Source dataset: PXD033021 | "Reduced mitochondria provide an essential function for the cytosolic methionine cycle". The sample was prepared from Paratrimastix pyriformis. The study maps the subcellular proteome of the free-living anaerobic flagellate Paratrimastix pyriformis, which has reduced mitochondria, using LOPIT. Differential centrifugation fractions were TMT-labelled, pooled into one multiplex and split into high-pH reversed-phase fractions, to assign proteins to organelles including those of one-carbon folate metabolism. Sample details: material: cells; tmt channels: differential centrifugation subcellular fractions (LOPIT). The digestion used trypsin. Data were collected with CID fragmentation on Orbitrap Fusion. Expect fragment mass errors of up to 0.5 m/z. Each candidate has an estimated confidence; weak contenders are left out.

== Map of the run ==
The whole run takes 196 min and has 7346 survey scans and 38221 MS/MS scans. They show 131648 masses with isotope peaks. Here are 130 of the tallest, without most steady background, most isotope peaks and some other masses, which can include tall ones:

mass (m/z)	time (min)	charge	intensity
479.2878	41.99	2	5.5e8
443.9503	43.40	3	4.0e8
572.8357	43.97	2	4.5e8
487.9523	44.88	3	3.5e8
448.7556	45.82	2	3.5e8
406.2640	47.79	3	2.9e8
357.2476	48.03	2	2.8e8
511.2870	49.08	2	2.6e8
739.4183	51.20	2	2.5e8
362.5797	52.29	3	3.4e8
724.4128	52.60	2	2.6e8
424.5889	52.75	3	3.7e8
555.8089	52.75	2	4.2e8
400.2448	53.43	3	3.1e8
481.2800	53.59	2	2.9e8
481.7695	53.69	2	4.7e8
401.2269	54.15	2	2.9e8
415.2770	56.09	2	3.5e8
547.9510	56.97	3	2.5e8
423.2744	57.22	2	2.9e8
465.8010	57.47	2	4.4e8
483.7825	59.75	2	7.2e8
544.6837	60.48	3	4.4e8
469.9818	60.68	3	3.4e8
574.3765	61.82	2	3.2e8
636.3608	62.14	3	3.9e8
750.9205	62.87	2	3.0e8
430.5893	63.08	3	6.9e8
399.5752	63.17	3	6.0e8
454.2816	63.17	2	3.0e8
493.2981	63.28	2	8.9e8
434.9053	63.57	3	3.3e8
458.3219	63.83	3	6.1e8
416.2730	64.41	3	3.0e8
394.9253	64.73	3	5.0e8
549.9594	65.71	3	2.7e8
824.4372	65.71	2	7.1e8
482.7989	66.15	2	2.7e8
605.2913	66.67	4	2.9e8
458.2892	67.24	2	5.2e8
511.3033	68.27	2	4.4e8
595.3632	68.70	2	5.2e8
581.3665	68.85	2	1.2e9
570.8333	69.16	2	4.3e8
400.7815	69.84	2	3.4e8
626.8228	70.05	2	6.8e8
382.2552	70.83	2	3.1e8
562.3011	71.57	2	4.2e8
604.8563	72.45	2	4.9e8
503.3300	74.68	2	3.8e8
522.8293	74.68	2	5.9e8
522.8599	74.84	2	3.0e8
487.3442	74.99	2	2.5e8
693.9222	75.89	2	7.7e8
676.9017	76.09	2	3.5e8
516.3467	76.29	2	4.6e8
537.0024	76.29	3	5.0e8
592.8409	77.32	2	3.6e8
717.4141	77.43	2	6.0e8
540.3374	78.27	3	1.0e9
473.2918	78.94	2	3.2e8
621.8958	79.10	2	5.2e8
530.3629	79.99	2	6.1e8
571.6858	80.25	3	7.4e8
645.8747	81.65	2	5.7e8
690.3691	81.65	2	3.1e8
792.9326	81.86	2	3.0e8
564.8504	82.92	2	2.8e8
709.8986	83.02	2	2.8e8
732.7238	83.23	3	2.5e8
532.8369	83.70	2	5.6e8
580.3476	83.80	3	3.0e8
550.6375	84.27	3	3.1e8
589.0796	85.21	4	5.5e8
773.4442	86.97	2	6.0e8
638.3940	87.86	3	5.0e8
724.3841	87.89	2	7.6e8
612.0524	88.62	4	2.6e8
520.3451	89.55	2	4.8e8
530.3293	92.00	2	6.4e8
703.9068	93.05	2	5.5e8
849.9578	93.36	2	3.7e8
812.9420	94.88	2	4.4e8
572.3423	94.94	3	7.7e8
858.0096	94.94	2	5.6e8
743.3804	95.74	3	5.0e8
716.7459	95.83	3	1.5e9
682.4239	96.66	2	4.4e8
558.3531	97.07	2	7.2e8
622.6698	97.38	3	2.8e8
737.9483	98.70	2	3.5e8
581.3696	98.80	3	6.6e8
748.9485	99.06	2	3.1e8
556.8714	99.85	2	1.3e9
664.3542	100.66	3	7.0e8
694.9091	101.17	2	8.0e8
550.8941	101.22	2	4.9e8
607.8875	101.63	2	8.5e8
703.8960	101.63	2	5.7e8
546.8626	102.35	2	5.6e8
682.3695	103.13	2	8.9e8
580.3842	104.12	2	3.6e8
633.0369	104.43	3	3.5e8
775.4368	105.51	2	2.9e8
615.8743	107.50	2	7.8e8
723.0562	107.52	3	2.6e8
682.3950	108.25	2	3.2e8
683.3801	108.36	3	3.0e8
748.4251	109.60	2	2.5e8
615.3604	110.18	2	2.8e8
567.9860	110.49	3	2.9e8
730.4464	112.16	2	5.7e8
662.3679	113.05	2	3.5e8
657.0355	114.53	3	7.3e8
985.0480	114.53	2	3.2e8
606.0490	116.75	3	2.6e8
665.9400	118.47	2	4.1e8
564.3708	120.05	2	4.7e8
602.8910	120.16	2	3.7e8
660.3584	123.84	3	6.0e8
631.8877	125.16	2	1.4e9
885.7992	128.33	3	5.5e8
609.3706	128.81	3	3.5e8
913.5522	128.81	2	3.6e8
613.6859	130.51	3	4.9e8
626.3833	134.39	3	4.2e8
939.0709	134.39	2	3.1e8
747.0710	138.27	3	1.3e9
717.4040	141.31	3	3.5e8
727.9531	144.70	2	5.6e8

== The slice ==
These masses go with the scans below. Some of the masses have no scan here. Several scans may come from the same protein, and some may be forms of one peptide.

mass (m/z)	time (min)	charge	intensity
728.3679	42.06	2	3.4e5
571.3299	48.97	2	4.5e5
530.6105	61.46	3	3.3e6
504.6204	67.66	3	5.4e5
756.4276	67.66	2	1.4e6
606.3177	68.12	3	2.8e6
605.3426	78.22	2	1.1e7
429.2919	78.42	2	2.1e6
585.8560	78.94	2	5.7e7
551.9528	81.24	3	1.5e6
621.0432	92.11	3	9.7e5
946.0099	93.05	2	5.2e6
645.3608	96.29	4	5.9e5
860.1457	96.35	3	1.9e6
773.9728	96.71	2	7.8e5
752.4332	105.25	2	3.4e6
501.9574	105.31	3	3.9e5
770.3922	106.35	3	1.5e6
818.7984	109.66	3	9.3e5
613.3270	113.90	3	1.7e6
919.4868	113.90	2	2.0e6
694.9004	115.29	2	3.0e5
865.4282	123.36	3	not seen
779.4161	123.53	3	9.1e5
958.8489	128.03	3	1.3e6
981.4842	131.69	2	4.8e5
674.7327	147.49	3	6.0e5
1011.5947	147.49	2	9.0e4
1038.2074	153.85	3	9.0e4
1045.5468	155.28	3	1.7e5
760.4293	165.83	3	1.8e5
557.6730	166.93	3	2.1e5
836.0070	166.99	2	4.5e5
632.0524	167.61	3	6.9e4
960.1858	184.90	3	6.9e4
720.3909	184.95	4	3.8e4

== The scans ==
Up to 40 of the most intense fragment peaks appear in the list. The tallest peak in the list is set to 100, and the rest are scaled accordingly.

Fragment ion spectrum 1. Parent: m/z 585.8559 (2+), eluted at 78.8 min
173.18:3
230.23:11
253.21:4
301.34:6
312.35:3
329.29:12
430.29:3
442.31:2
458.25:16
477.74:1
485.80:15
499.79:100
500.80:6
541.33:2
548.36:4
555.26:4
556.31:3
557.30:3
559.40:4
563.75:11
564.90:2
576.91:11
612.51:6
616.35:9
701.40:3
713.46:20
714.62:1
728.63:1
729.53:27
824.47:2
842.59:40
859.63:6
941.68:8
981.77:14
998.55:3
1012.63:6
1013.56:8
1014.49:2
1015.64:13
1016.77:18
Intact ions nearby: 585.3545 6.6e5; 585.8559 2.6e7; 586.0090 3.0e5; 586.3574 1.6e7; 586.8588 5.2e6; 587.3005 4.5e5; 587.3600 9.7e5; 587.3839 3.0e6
Ions assigned: y8+ (842.59), y3-NH3+ (312.35), a1+ (301.34), y3+ or b1+ (329.29), b5+ or y7+ (729.53), p-H2O++ (576.91)
Top hit: (tmt)-VLDATLGPR - very weak or (tmt)-VLDPLGATR - very weak or (tmt)-SIEGLPGLR - very weak or (tmt)-VSLAEIPGR - very weak
The evidence is split between these peptides.
Protein: Exocyst complex component Sec6 (PAPYR_9640, A0ABQ8UBJ6), if the peptide is right

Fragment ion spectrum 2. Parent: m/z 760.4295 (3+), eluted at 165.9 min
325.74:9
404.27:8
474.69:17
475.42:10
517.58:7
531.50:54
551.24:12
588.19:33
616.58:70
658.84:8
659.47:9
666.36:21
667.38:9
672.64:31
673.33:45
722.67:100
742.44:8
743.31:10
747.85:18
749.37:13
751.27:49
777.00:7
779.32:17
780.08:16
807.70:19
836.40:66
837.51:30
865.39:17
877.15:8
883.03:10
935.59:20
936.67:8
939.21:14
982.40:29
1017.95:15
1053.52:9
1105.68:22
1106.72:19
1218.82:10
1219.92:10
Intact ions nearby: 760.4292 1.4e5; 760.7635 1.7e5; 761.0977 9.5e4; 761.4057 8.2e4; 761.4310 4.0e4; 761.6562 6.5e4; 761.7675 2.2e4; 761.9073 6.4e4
Ions assigned: y4+ (404.27), y5+ (551.24), y6+ (666.36), y7+ (779.32), y8+ (836.40), y9+ (935.59), y11+ (1105.68), y12+ (1218.82), b4++ (325.74), b7++ (474.69), b8++ (531.50), b9++ (588.19), b10++ (616.58), b11++ (673.33), b12++ (722.67), b13++ (751.27), b14++ (807.70), b15++ (865.39), b17++ (982.40), b18++ (1017.95), b19++ (1053.52), y6+ M+1 (667.38), y8+ M+1 (837.51), y9+ M+1 (936.67), y11+ M+1 (1106.72)
Top hit: (tmt)-APHDLANLLGLVGLDFSAAR - very strong
Protein: Ribonuclease P protein subunit p30 (PAPYR_3837, A0ABQ8ULP7)

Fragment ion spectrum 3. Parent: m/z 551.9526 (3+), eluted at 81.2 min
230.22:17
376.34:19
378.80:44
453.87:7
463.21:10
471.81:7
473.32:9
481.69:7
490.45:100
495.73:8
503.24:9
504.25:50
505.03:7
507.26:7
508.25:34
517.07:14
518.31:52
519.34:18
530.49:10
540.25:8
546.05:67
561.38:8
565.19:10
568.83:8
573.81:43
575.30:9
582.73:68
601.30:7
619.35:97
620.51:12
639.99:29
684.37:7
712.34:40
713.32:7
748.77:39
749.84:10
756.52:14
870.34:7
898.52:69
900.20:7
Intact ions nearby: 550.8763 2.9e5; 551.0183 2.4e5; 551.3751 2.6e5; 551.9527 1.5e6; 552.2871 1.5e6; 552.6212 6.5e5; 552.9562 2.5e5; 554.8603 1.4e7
Ions assigned: y1+ (376.34), y2+ (490.45), y3+ (619.35), y4+ (756.52), y4++ (378.80), y5++ (471.81), y7++ (573.81), b2+ (508.25), b3+ (565.19), b4+ (712.34), b5+ (898.52), b6++ (518.31), b7++ (582.73), b8++ (639.99), y2-NH3+ (473.32), y3-H2O+ (601.30), y3+ M+1 (620.51), b4+ M+1 (713.32)
Top hit: (tmt)-YDGFWHENK(tmt) - very strong
Protein: Phosphatidylinositol-4-phosphate 5-kinase (PAPYR_9954, A0ABQ8U762)

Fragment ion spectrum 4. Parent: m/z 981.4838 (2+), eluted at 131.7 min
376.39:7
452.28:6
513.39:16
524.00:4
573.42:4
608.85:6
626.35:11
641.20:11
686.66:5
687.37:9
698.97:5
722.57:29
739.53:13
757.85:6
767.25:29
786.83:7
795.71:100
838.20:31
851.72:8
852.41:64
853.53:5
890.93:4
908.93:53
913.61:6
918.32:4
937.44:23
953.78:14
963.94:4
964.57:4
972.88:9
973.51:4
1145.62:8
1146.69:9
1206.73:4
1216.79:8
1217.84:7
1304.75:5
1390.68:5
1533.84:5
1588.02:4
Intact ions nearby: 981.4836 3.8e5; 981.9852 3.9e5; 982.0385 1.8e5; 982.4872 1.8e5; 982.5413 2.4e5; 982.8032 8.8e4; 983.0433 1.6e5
Ions assigned: b5+ (918.32), b7+ (1145.62), b8+ (1216.79), b8++ (608.85), b10+ (1390.68), b12++ (767.25), b13++ (795.71), b14++ (852.41), b15++ (908.93), b16++ (937.44), y8-H2O+ (641.20), b11-H2O++ (722.57), b8+ M+1 (1217.84)
Top hit: (tmt)-C(cam)HDFEQVASSAAGLLGA - very strong
Protein: Carbohydrate kinase family protein (PAPYR_4994, A0ABQ8UK58)

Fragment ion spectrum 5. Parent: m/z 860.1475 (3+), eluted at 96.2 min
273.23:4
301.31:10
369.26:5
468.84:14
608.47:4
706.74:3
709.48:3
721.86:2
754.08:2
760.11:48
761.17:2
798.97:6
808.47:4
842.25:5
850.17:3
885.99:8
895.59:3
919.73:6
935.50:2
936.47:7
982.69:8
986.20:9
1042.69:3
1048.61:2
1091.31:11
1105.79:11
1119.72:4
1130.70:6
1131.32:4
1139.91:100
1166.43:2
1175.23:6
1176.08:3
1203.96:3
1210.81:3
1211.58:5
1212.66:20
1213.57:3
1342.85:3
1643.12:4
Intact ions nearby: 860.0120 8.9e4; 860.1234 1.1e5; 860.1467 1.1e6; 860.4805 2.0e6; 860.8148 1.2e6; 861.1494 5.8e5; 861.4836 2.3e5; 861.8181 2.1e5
Ions assigned: y3+ (369.26), y8+ (936.47), y8++ (468.84), y14++ (798.97), y16++ (885.99), y17++ (935.50), y18++ (986.20), y19++ (1042.69), y20++ (1091.31), y21++ (1139.91), y21+++ (760.11), b1+ (301.31), b4+ (608.47), b5+ (709.48), b6+ (808.47), b7+ (895.59), b8+ (982.69), b14+ (1643.12), b19++ (1105.79), y9-NH3+ (1048.61), y10-NH3+ (1119.72), y21-H2O++ (1130.70), a1+ (273.23)
Top hit: (tmt)-APPITVSSPSYLAEPVQSRPPR - very strong
Protein: Ribosome biogenesis regulatory protein (PAPYR_9648, A0ABQ8U7W7)

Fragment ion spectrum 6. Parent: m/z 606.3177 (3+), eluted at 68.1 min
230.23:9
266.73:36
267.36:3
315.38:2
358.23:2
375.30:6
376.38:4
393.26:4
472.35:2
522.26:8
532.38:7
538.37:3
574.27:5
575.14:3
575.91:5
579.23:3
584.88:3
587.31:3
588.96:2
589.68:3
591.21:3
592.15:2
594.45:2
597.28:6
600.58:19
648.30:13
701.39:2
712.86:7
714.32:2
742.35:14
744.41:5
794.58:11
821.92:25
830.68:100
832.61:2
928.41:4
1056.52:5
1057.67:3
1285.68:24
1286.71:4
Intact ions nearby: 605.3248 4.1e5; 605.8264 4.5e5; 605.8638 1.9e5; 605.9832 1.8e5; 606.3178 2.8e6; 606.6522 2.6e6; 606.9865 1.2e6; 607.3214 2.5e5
Ions assigned: y2+ (532.38), y2++ (266.73), y6++ (538.37), y8++ (648.30), y9++ (712.86), b1+ (393.26), b2+ (522.26), b3+ (579.23), b4+ (742.35), b5+ (928.41), b6+ (1056.52), b8+ (1285.68), b9++ (821.92), y4-NH3+ (744.41), a4+ (714.32), p-H2O+++ (600.58), b6+ M+1 (1057.67), b8+ M+1 (1286.71)
Top hit: (tmt)-YEGYWQNDK(tmt)R - very strong
Protein: Phosphatidylinositol-4-phosphate 5-kinase (PAPYR_9954, A0ABQ8U762)

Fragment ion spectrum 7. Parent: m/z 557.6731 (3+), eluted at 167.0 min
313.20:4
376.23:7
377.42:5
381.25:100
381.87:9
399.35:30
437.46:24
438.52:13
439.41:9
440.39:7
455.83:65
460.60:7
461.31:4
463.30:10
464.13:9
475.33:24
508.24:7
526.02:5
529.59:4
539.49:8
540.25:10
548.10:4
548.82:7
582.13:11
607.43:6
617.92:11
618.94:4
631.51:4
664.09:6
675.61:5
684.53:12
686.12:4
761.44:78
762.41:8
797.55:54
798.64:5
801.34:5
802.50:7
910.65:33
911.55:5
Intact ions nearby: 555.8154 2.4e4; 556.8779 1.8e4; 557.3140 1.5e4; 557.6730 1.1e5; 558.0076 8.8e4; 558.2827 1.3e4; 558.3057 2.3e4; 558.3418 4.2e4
Ions assigned: y4+ (508.24), y7+ (761.44), y7++ (381.25), b4+ (684.53), b5+ (797.55), b5++ (399.35), b6+ (910.65), b6++ (455.83), b10++ (617.92), y7+ M+1 (762.41), b5+ M+1 (798.64), b6+ M+1 (911.55)
Top hit: (tmt)-LDLIIIPGVAFDR - very strong
Protein: 5-formyltetrahydrofolate cyclo-ligase (PAPYR_665, A0ABQ8UY11)

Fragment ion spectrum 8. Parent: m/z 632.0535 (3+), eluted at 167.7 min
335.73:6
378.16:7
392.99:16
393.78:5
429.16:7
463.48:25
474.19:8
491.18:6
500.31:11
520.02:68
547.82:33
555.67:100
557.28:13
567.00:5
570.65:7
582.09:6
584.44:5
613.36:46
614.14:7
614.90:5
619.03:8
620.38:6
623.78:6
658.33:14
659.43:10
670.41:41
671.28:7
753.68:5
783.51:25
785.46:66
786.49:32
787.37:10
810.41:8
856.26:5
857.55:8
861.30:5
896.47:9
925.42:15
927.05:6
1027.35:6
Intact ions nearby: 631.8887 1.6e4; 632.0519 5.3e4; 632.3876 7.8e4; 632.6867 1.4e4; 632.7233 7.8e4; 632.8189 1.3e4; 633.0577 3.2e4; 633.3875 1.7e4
Ions assigned: y7+ (785.46), y8+ (856.26), y12++ (619.03), b4+ (658.33), b7+ (925.42), b7++ (463.48), b8++ (520.02), b9++ (555.67), b13++ (753.68), b14++ (810.41), y7+ M+1 (786.49)
Top hit: (tmt)-AMLLPIGLAPADLLTR - moderate
Protein: Chromatin-remodeling complex ATPase chain isw-1 (PAPYR_1889, A0ABQ8UTA1), if the peptide is right

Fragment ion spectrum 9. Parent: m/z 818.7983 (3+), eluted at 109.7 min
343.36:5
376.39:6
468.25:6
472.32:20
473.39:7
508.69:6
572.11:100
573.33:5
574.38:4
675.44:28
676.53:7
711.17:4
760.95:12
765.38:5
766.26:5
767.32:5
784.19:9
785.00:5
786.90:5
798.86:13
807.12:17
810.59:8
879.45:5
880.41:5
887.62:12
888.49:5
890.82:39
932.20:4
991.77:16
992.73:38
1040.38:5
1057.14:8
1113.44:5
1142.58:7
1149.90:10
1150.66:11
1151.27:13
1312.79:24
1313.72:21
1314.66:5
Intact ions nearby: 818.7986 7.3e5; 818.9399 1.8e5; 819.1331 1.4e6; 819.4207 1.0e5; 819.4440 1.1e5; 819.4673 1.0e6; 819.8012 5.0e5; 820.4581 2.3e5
Ions assigned: y1+ (376.39), y4+ (675.44), y6+ (887.62), y8++ (572.11), y14++ (879.45), b1+ (343.36), b2+ (472.32), b5+ (810.59), b10+ (1312.79), b14++ (890.82), b17++ (1040.38), b2+ M+1 (473.39), y4+ M+1 (676.53), y6+ M+1 (888.49), b10+ M+1 (1313.72)
Top hit: (tmt)-LEPQIQMAGDVRPDSVIK(tmt) - very strong
Protein: Transcription initiation factor TFIIF subunit beta (PAPYR_7002, A0ABQ8UE14)

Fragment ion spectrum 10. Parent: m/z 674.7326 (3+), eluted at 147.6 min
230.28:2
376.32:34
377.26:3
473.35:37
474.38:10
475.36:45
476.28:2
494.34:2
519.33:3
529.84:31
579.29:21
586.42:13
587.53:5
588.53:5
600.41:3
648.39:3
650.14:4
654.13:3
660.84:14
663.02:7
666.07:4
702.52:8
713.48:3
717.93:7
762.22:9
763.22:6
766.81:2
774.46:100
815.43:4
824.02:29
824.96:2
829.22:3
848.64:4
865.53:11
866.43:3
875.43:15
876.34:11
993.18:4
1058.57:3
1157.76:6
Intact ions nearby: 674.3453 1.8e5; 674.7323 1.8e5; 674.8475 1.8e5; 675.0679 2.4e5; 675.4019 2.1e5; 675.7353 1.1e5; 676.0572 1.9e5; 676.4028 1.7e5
Ions assigned: y1+ (376.32), y2+ (475.36), y4+ (702.52), y5+ (865.53), b4+ (600.41), b5+ (713.48), b7++ (494.34), b8+ (1058.57), b8++ (529.84), b9+ (1157.76), b9++ (579.29), b10++ (660.84), b11++ (717.93), b12++ (774.46), b13++ (824.02), y5-NH3+ (848.64), a3+ (473.35), y1+ M+1 (377.26), y2+ M+1 (476.28), y5+ M+1 (866.43)
Top hit: (tmt)-TLGVIC(cam)NAVYNLVK(tmt) - very strong
Protein: Exocyst complex component Sec6 (PAPYR_9640, A0ABQ8UBJ6)

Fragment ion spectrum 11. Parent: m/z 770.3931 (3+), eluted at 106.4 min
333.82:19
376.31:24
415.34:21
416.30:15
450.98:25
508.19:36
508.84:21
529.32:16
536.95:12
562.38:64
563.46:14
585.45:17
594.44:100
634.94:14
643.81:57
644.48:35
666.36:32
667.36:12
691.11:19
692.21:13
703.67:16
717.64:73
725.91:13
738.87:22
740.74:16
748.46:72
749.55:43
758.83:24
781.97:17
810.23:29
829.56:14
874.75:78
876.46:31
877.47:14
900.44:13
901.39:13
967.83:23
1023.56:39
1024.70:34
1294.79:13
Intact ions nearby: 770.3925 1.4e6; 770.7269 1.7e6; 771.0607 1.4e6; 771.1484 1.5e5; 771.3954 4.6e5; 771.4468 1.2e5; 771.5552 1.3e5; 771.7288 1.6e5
Ions assigned: y1+ (376.31), y2+ (562.38), y4+ (748.46), y5+ (876.46), y6+ (1023.56), y9+ (1294.79), y11++ (740.74), b3+ (529.32), b4+ (666.36), b4++ (333.82), b5+ (829.56), b5++ (415.34), b6+ (900.44), b6++ (450.98), b7++ (508.19), b8++ (536.95), b9++ (594.44), b10++ (643.81), b11++ (717.64), b13++ (810.23), b14++ (874.75), b15++ (967.83), b9-H2O++ (585.45), b10-H2O++ (634.94), y2+ M+1 (563.46), b4+ M+1 (667.36), y4+ M+1 (749.55), y5+ M+1 (877.47)
Top hit: (tmt)-GELHYAN(deam)GDVFQGEWK(tmt) - strong
Protein: Phosphatidylinositol-4-phosphate 5-kinase (PAPYR_9954, A0ABQ8U762)

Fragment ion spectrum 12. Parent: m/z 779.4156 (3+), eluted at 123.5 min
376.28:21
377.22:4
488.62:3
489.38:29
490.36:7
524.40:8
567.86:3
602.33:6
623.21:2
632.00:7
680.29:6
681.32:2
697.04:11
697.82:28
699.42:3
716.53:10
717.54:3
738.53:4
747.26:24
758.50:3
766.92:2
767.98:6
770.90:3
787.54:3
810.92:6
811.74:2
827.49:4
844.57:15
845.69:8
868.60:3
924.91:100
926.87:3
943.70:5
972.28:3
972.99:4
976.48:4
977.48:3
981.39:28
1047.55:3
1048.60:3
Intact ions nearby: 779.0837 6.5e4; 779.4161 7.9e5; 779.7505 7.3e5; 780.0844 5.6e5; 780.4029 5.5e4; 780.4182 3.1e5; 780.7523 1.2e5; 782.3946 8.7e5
Ions assigned: y1+ (376.28), y2+ (489.38), y4+ (716.53), y5+ (787.54), y6+ (844.57), y7+ (943.70), b4+ (680.29), b7+ (976.48), b8+ (1047.55), b9++ (567.86), b10++ (632.00), b12++ (747.26), b14++ (810.92), b16++ (924.91), b17++ (981.39), y6-NH3+ (827.49), y1+ M+1 (377.22), b4+ M+1 (681.32), y4+ M+1 (717.54), y6+ M+1 (845.69), b7+ M+1 (977.48)
Top hit: (tmt)-DYGDPAQASQMVGANLLK(tmt) - very strong
Protein: Exocyst complex component Sec6 (PAPYR_9640, A0ABQ8UBJ6)

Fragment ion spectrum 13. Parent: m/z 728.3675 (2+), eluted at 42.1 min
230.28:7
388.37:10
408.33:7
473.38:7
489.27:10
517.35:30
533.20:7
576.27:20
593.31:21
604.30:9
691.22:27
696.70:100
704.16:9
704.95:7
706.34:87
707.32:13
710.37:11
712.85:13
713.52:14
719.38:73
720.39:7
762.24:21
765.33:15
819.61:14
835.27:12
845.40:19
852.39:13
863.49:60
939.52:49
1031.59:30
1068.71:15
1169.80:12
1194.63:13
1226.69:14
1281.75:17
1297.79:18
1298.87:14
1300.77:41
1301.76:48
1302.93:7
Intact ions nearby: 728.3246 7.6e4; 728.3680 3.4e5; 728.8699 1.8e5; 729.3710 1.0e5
Ions assigned: y5+ (593.31), y7+ (765.33), y8+ (852.39), y9+ (939.52), y10+ (1068.71), y11+ (1169.80), b2+ (388.37), b3+ (517.35), b4+ (604.30), b5+ (691.22), b6+ (762.24), b7+ (863.49), b9+ (1031.59), b10+ (1194.63), b11+ (1281.75), y3-NH3+ (408.33), b7-H2O+ (845.40), a3+ (489.27), p-H2O++ (719.38)
Top hit: (tmt)-GTESSATPAYSR - very strong
Protein: Chromatin-remodeling complex ATPase chain isw-1 (PAPYR_1889, A0ABQ8UTA1)

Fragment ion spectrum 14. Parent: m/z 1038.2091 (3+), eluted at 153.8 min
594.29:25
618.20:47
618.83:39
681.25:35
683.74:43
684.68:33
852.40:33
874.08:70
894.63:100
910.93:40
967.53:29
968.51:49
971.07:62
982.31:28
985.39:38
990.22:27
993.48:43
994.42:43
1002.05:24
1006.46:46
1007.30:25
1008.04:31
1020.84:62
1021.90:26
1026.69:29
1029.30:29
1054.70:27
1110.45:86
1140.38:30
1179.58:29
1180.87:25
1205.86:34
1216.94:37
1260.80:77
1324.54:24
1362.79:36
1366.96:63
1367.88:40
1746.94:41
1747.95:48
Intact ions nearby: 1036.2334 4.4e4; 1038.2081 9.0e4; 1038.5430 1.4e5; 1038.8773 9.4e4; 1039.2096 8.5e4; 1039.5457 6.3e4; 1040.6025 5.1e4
Ions assigned: y5+ (594.29), y6+ (681.25), y8+ (894.63), y9+ (993.48), y10+ (1179.58), y15+ (1746.94), y15++ (874.08), b10+ (1366.96), b14++ (910.93), b15++ (967.53), b17++ (1110.45), b19++ (1216.94), b10+ M+1 (1367.88), y15+ M+1 (1747.95)
Top hit: (tmt)-EHPIFGNQTIPLEDLWVNVSGFQSR - strong
Protein: Uncharacterized protein (PAPYR_3353, A0ABQ8UPG3)

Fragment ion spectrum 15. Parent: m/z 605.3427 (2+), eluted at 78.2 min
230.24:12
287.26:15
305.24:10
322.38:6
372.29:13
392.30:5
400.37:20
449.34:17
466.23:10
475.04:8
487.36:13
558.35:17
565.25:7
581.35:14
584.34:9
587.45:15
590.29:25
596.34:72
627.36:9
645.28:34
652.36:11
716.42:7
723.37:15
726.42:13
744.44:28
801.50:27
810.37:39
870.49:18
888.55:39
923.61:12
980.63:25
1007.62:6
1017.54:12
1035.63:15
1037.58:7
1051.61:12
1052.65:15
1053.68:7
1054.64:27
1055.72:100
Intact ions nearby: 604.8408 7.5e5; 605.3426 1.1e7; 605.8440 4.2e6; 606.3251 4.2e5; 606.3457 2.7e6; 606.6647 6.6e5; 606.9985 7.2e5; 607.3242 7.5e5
Ions assigned: y2+ (322.38), y4+ (466.23), y5+ (565.25), y6+ (652.36), y7+ (723.37), y8+ (810.37), y9+ (923.61), b1+ (287.26), b2+ (400.37), b3+ (487.36), b4+ (558.35), b5+ (645.28), b6+ (744.44), b7+ (801.50), b8+ (888.55), b9+ (1035.63), y2-NH3+ (305.24), y3-NH3+ (392.30), y4-NH3+ (449.34), b5-H2O+ (627.36), b6-H2O+ (726.42), b8-H2O+ (870.49), b9-H2O+ (1017.54), a2+ (372.29), a6+ (716.42), a9+ (1007.62), p-H2O++ (596.34)
Top hit: (tmt)-GLSASVGSFR - very strong
Protein: Ribosome biogenesis regulatory protein (PAPYR_9648, A0ABQ8U7W7)

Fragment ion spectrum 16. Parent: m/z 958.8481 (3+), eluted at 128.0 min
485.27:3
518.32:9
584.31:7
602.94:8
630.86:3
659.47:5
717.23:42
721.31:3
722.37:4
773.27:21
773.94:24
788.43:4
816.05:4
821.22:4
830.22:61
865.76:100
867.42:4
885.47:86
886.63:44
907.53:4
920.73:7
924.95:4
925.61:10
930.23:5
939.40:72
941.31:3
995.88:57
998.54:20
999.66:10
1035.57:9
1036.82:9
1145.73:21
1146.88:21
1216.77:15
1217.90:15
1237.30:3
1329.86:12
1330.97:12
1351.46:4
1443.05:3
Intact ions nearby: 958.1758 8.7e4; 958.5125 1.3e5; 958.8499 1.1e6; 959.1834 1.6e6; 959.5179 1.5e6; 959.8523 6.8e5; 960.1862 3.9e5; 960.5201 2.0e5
Ions assigned: y7+ (788.43), y8+ (885.47), y9+ (998.54), y10+ (1145.73), y11+ (1216.77), y12+ (1329.86), y13+ (1443.05), y13++ (722.37), y18++ (920.73), b3+ (485.27), b4+ (584.31), b5+ (721.31), b7+ (907.53), b8+ (1035.57), b8++ (518.32), b11++ (630.86), b12++ (659.47), b13++ (717.23), b14++ (773.27), b15++ (830.22), b16++ (865.76), b17++ (939.40), b18++ (995.88), y8-H2O+ (867.42), b17-H2O++ (930.23), y8+ M+1 (886.63), y9+ M+1 (999.66), y12+ M+1 (1330.97)
Top hit: (tmt)-ALAVHGEQPAGGDILAFLPGQAEVER - very strong
Protein: Pre-mRNA-splicing factor ATP-dependent RNA helicase prp16 (PAPYR_6608, A0ABQ8UET9)

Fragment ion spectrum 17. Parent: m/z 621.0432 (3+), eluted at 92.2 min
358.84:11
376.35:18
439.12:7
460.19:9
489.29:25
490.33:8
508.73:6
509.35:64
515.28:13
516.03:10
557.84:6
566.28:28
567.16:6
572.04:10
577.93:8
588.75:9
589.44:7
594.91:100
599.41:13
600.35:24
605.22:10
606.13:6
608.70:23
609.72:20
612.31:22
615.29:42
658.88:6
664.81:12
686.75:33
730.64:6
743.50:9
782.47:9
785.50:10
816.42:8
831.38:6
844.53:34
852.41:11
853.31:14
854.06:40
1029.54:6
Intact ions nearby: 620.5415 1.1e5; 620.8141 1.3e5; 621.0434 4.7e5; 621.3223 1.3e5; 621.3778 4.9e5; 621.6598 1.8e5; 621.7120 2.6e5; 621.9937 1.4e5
Ions assigned: y1+ (376.35), y2+ (489.29), y4+ (730.64), y5+ (844.53), b2++ (358.84), b4++ (509.35), b5++ (566.28), b7++ (686.75), b8++ (743.50), y3-H2O+ (599.41), y3-NH3+ (600.35), p-H2O+++ (615.29), y2+ M+1 (490.33)
Top hit: (tmt)-K(tmt)EWDNLQLK(tmt) - very strong
Protein: Ribosome biogenesis regulatory protein (PAPYR_9648, A0ABQ8U7W7)

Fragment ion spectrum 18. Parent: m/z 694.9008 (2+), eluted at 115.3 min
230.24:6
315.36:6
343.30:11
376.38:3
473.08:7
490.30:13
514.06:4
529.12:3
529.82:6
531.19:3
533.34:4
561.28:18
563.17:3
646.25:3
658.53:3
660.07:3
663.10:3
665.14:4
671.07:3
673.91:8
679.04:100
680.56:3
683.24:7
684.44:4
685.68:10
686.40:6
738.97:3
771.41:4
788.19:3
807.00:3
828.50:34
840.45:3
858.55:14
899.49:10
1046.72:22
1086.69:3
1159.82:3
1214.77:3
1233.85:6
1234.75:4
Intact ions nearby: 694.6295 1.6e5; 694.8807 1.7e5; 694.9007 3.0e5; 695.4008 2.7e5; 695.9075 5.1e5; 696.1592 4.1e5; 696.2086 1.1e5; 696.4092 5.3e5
Ions assigned: y4+ (531.19), y7+ (828.50), y8+ (899.49), y9+ (1046.72), b1+ (343.30), b2+ (490.30), b3+ (561.28), b4+ (658.53), b5+ (771.41), b6+ (858.55), b8+ (1086.69), b9+ (1214.77), b6-H2O+ (840.45), a1+ (315.36), a3+ (533.34), p-H2O++ (685.68)
Top hit: (tmt)-LFAPLSPMQR - very strong
Protein: Chromatin-remodeling complex ATPase chain isw-1 (PAPYR_1889, A0ABQ8UTA1)

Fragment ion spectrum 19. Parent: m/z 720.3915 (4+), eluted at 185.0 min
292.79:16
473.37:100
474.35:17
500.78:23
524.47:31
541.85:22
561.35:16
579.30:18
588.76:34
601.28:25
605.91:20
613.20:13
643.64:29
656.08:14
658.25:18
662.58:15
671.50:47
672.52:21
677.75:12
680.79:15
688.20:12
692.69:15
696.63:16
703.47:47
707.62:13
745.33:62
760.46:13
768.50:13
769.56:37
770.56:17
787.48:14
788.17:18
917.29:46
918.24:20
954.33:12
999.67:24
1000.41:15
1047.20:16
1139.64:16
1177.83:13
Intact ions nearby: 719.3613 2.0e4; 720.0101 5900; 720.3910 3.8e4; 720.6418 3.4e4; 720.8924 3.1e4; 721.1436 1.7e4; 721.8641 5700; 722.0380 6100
Ions assigned: y2+ (473.37), y3+ (601.28), y6++ (524.47), y7++ (588.76), y10++ (769.56), b4+ (658.25), b10++ (671.50), b11++ (745.33), b17++ (1139.64), y10-H2O++ (760.46), b10-H2O++ (662.58), y4+ or b5+ (787.48), y2+ M+1 (474.35)
Top hit: (tmt)-EGLEEVITQLFSQQPYWQPK(tmt) - strong
Protein: Transcription initiation factor TFIIF subunit beta (PAPYR_7002, A0ABQ8UE14)

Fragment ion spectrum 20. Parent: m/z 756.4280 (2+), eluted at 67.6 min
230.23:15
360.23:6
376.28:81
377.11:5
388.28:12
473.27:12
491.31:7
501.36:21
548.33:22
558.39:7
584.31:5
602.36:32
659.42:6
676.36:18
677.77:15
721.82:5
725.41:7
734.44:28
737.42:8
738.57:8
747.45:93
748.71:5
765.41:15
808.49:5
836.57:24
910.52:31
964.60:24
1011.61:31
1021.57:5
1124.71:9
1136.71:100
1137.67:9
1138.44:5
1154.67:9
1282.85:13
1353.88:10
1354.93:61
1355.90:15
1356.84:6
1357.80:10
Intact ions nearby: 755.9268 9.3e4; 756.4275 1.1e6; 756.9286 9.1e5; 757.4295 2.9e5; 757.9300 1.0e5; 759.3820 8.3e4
Ions assigned: y1+ (376.28), y2+ (491.31), y3+ (548.33), y4+ (676.36), y6+ (910.52), y7+ (1011.61), y8+ (1124.71), b2+ (388.28), b3+ (501.36), b4+ (602.36), b5+ (765.41), b6+ (836.57), b7+ (964.60), b8+ (1021.57), b9+ (1136.71), y4-NH3+ (659.42), b4-H2O+ (584.31), a2+ (360.23), a5+ (737.42), a6+ (808.49), a3+ or y2-H2O+ (473.27), y1+ M+1 (377.11), b9+ M+1 (1137.67)
Top hit: (tmt)-GTLTYAQGDK(tmt) - very strong
Protein: Phosphatidylinositol-4-phosphate 5-kinase (PAPYR_9954, A0ABQ8U762)

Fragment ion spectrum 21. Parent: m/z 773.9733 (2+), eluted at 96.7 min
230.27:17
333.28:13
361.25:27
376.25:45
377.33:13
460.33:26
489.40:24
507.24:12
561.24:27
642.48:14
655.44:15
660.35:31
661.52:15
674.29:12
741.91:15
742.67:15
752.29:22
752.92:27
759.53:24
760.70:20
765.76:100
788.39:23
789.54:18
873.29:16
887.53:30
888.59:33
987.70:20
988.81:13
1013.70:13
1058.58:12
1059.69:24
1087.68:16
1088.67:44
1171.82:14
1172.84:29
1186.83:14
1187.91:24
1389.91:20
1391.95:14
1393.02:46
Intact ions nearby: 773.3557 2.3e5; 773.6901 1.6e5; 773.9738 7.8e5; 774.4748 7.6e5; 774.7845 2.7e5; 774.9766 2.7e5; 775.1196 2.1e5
Ions assigned: y1+ (376.25), y2+ (489.40), y4+ (674.29), y5+ (788.39), y6+ (887.53), y8+ (1087.68), y9+ (1186.83), b1+ (361.25), b2+ (460.33), b3+ (561.24), b4+ (660.35), b5+ (759.53), b6+ (873.29), b7+ (987.70), b8+ (1058.58), b9+ (1171.82), b4-H2O+ (642.48), a1+ (333.28), y1+ M+1 (377.33), b4+ M+1 (661.52), b7+ M+1 (988.81)
Top hit: (tmt)-MVTVVNNAIK(tmt) - very strong
Protein: Exocyst complex component Sec6 (PAPYR_9640, A0ABQ8UBJ6)

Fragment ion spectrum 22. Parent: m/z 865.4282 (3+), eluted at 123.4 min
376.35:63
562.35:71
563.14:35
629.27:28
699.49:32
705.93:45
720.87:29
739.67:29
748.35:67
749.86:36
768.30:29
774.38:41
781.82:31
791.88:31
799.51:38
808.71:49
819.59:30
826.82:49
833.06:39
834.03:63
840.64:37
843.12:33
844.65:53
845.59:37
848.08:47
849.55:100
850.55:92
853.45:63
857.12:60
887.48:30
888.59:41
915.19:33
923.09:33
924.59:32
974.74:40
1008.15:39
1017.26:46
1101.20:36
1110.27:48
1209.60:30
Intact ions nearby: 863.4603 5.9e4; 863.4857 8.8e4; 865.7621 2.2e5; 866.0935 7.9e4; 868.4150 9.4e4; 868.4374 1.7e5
Ions assigned: y1+ (376.35), y2+ (562.35), y5+ (849.55), b6+ (774.38), b7+ (887.48), b8+ (974.74), b14++ (791.88), b18++ (1017.26), b19++ (1110.27), b13-H2O++ (739.67), b16-H2O++ (915.19), b18-H2O++ (1008.15), b19-H2O++ (1101.20), y4+ or b13++ (748.35)
Top hit: (tmt)-IN(deam)GTGTLSYADGDSYTGEWK(tmt) - moderate
Protein: Phosphatidylinositol-4-phosphate 5-kinase (PAPYR_9954, A0ABQ8U762), if the peptide is right

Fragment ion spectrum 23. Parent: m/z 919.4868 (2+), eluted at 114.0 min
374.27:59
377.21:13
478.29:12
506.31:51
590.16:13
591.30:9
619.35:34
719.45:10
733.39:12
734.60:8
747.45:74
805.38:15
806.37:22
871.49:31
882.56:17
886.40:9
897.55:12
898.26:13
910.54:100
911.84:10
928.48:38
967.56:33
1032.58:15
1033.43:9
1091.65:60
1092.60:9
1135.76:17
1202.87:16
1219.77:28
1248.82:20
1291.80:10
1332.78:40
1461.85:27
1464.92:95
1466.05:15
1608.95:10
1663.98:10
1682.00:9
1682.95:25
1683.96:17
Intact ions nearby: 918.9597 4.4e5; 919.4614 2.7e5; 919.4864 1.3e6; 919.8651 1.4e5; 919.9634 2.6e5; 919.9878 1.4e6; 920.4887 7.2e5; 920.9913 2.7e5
Ions assigned: y4+ (374.27), y6+ (590.16), y9+ (871.49), y10+ (928.48), y11+ (1091.65), y12+ (1219.77), y13+ (1332.78), y14+ (1461.85), b1+ (377.21), b2+ (506.31), b3+ (619.35), b4+ (747.45), b6+ (967.56), b8+ (1135.76), b9+ (1248.82), b11+ (1464.92), b14+ (1663.98), a2+ (478.29), a4+ (719.45), a5+ (882.56), y11+ M+1 (1092.60), b11+ M+1 (1466.05)
Top hit: (tmt)-FELQYGPAITDAGAR - very strong
Protein: Ribonuclease P protein subunit p30 (PAPYR_3837, A0ABQ8ULP7)

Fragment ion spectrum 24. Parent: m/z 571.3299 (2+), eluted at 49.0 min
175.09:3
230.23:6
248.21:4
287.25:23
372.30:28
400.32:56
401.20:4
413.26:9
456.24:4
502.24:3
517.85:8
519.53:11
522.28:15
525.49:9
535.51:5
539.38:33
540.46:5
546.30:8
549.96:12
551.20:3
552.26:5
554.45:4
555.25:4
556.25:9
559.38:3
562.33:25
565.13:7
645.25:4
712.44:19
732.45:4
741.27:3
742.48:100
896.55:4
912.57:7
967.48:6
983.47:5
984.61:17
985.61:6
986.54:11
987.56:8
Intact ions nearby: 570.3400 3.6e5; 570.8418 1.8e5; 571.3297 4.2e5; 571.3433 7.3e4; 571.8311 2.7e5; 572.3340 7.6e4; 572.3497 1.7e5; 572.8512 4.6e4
Ions assigned: y1+ (175.09), y7+ (645.25), y8+ (742.48), b1+ (287.25), b2+ (400.32), b6+ (712.44), b8+ (896.55), b9+ (967.48), y4-NH3+ (413.26), y6-H2O+ (556.25), a2+ (372.30), p-H2O++ (562.33), b2+ M+1 (401.20)
Top hit: (tmt)-GIPAGSPSAR - strong
Protein: Primary ciliary dyskinesia protein 1 (PAPYR_4220, A0ABQ8UKS9)

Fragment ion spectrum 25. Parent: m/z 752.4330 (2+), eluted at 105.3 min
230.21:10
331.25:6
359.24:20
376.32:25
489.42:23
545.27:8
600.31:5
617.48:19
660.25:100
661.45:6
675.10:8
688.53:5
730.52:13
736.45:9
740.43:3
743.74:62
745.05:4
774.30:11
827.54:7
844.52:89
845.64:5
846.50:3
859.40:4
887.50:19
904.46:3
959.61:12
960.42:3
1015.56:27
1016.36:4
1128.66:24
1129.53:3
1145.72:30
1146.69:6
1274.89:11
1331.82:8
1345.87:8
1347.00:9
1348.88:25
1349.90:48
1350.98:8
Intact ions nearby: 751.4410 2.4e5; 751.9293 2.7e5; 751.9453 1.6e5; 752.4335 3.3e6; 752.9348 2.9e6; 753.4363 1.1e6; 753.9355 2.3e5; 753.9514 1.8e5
Relative to scan 17, this peptide measures about 357.26 Da lighter. Shared peaks include scan 17's y1+, y2+, y4+ and y5+.
Ions assigned: y1+ (376.32), y2+ (489.42), y3+ (617.48), y4+ (730.52), y5+ (844.52), y6+ (959.61), y7+ (1145.72), b1+ (359.24), b2+ (545.27), b3+ (660.25), b4+ (774.30), b5+ (887.50), b6+ (1015.56), b7+ (1128.66), y3-NH3+ (600.31), y5-NH3+ (827.54), a1+ (331.25), a5+ (859.40), p-H2O++ (743.74), b3+ M+1 (661.45), y5+ M+1 (845.64), y6+ M+1 (960.42), b6+ M+1 (1016.36), b7+ M+1 (1129.53), y7+ M+1 (1146.69)
Top hit: (tmt)-EWDNLQLK(tmt) - very strong
Protein: Ribosome biogenesis regulatory protein (PAPYR_9648, A0ABQ8U7W7)

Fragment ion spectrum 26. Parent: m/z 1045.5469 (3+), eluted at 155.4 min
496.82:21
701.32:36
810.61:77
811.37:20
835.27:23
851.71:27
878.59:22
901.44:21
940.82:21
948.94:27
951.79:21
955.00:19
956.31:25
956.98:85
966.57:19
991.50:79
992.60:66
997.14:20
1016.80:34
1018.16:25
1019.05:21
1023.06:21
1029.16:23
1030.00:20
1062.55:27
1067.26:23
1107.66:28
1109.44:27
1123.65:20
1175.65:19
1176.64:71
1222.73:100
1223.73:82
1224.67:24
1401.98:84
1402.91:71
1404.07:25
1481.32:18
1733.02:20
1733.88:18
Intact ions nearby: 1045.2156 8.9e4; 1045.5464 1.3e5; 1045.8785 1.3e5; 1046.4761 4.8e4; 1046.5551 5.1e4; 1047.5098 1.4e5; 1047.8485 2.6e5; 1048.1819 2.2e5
Ions assigned: y6+ (991.50), y7+ (1062.55), y8+ (1175.65), y10+ (1401.98), y10++ (701.32), y14++ (956.98), b8+ (1107.66), b9+ (1222.73), b12++ (810.61), b13+ (1733.02), a7+ (966.57), b9+ M+1 (1223.73), y10+ M+1 (1402.91), b13+ M+1 (1733.88)
Top hit: (tmt)-FASEVC(cam)AIDPNWLPELAPHFYAK(tmt) via the M+1 peak - strong
Protein: RNA helicase (PAPYR_675, A0ABQ8UU70)

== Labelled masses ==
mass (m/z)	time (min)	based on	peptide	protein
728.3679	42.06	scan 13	(tmt)-GTESSATPAYSR	Chromatin-remodeling complex ATPase chain isw-1 (A0ABQ8UTA1)
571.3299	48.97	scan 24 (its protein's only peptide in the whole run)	(tmt)-GIPAGSPSAR	Primary ciliary dyskinesia protein 1 (A0ABQ8UKS9) (rests on one peptide)
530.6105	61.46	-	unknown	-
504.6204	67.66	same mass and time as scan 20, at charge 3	(tmt)-GTLTYAQGDK(tmt)	Phosphatidylinositol-4-phosphate 5-kinase (A0ABQ8U762)
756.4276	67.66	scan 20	(tmt)-GTLTYAQGDK(tmt)	Phosphatidylinositol-4-phosphate 5-kinase (A0ABQ8U762)
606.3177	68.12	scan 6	(tmt)-YEGYWQNDK(tmt)R	Phosphatidylinositol-4-phosphate 5-kinase (A0ABQ8U762)
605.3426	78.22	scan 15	(tmt)-GLSASVGSFR	Ribosome biogenesis regulatory protein (A0ABQ8U7W7)
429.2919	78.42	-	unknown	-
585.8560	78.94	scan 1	(tmt)-VLDATLGPR (only a guess)	Exocyst complex component Sec6 (A0ABQ8UBJ6), if the peptide is right
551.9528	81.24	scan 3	(tmt)-YDGFWHENK(tmt)	Phosphatidylinositol-4-phosphate 5-kinase (A0ABQ8U762)
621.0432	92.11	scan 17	(tmt)-K(tmt)EWDNLQLK(tmt)	Ribosome biogenesis regulatory protein (A0ABQ8U7W7)
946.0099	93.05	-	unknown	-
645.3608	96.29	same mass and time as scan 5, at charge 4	(tmt)-APPITVSSPSYLAEPVQSRPPR	Ribosome biogenesis regulatory protein (A0ABQ8U7W7)
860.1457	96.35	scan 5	(tmt)-APPITVSSPSYLAEPVQSRPPR	Ribosome biogenesis regulatory protein (A0ABQ8U7W7)
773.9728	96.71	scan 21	(tmt)-MVTVVNNAIK(tmt)	Exocyst complex component Sec6 (A0ABQ8UBJ6)
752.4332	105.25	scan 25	(tmt)-EWDNLQLK(tmt)	Ribosome biogenesis regulatory protein (A0ABQ8U7W7)
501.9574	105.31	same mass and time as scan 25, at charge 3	(tmt)-EWDNLQLK(tmt)	Ribosome biogenesis regulatory protein (A0ABQ8U7W7)
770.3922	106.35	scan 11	(tmt)-GELHYAN(deam)GDVFQGEWK(tmt)	Phosphatidylinositol-4-phosphate 5-kinase (A0ABQ8U762)
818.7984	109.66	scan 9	(tmt)-LEPQIQMAGDVRPDSVIK(tmt)	Transcription initiation factor TFIIF subunit beta (A0ABQ8UE14)
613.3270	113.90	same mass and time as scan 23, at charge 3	(tmt)-FELQYGPAITDAGAR	Ribonuclease P protein subunit p30 (A0ABQ8ULP7)
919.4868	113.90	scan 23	(tmt)-FELQYGPAITDAGAR	Ribonuclease P protein subunit p30 (A0ABQ8ULP7)
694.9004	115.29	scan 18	(tmt)-LFAPLSPMQR	Chromatin-remodeling complex ATPase chain isw-1 (A0ABQ8UTA1)
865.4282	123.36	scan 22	(tmt)-IN(deam)GTGTLSYADGDSYTGEWK(tmt) (uncertain)	Phosphatidylinositol-4-phosphate 5-kinase (A0ABQ8U762), if the peptide is right
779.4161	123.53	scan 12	(tmt)-DYGDPAQASQMVGANLLK(tmt)	Exocyst complex component Sec6 (A0ABQ8UBJ6)
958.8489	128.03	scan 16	(tmt)-ALAVHGEQPAGGDILAFLPGQAEVER	Pre-mRNA-splicing factor ATP-dependent RNA helicase prp16 (A0ABQ8UET9)
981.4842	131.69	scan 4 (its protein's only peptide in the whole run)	(tmt)-C(cam)HDFEQVASSAAGLLGA	Carbohydrate kinase family protein (A0ABQ8UK58) (rests on one peptide)
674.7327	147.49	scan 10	(tmt)-TLGVIC(cam)NAVYNLVK(tmt)	Exocyst complex component Sec6 (A0ABQ8UBJ6)
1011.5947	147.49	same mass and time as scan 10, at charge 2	(tmt)-TLGVIC(cam)NAVYNLVK(tmt)	Exocyst complex component Sec6 (A0ABQ8UBJ6)
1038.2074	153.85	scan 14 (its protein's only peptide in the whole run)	(tmt)-EHPIFGNQTIPLEDLWVNVSGFQSR	Uncharacterized protein (A0ABQ8UPG3) (rests on one peptide)
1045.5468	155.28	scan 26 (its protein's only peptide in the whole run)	(tmt)-FASEVC(cam)AIDPNWLPELAPHFYAK(tmt) via the M+1 peak	RNA helicase (A0ABQ8UU70) (rests on one peptide)
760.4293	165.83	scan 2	(tmt)-APHDLANLLGLVGLDFSAAR	Ribonuclease P protein subunit p30 (A0ABQ8ULP7)
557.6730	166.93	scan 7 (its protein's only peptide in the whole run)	(tmt)-LDLIIIPGVAFDR	5-formyltetrahydrofolate cyclo-ligase (A0ABQ8UY11) (rests on one peptide)
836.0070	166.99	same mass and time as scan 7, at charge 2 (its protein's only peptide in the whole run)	(tmt)-LDLIIIPGVAFDR	5-formyltetrahydrofolate cyclo-ligase (A0ABQ8UY11) (rests on one peptide)
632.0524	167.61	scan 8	(tmt)-AMLLPIGLAPADLLTR (uncertain)	Chromatin-remodeling complex ATPase chain isw-1 (A0ABQ8UTA1), if the peptide is right
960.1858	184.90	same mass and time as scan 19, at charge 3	(tmt)-EGLEEVITQLFSQQPYWQPK(tmt)	Transcription initiation factor TFIIF subunit beta (A0ABQ8UE14)
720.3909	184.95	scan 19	(tmt)-EGLEEVITQLFSQQPYWQPK(tmt)	Transcription initiation factor TFIIF subunit beta (A0ABQ8UE14)

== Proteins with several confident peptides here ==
- Scans 2 and 23: 2 peptides of Ribonuclease P protein subunit p30 (PAPYR_3837, A0ABQ8ULP7). These scans cover residues 216-230 and 263-282 of its 371 residues.
- Scans 3, 6, 11 and 20: 4 peptides of Phosphatidylinositol-4-phosphate 5-kinase (PAPYR_9954, A0ABQ8U762). These scans cover residues 215-223, 228-237, 257-272 and 290-299 of its 953 residues. Scan 22 may belong here too.
- Scans 5, 15, 17 and 25: 4 peptides of Ribosome biogenesis regulatory protein (PAPYR_9648, A0ABQ8U7W7). These scans cover residues 10-31, 71-79 and 150-159 of its 209 residues.
- Scans 9 and 19: 2 peptides of Transcription initiation factor TFIIF subunit beta (PAPYR_7002, A0ABQ8UE14). These scans cover residues 237-254 and 293-312 of its 1518 residues.
- Scans 10, 12 and 21: 3 peptides of Exocyst complex component Sec6 (PAPYR_9640, A0ABQ8UBJ6). These scans cover residues 281-298, 452-461 and 621-634 of its 804 residues. Scan 1 may belong here too.
- Scans 13 and 18: 2 peptides of Chromatin-remodeling complex ATPase chain isw-1 (PAPYR_1889, A0ABQ8UTA1). These scans cover residues 1500-1509 and 2353-2364 of its 2575 residues. Scan 8 may belong here too.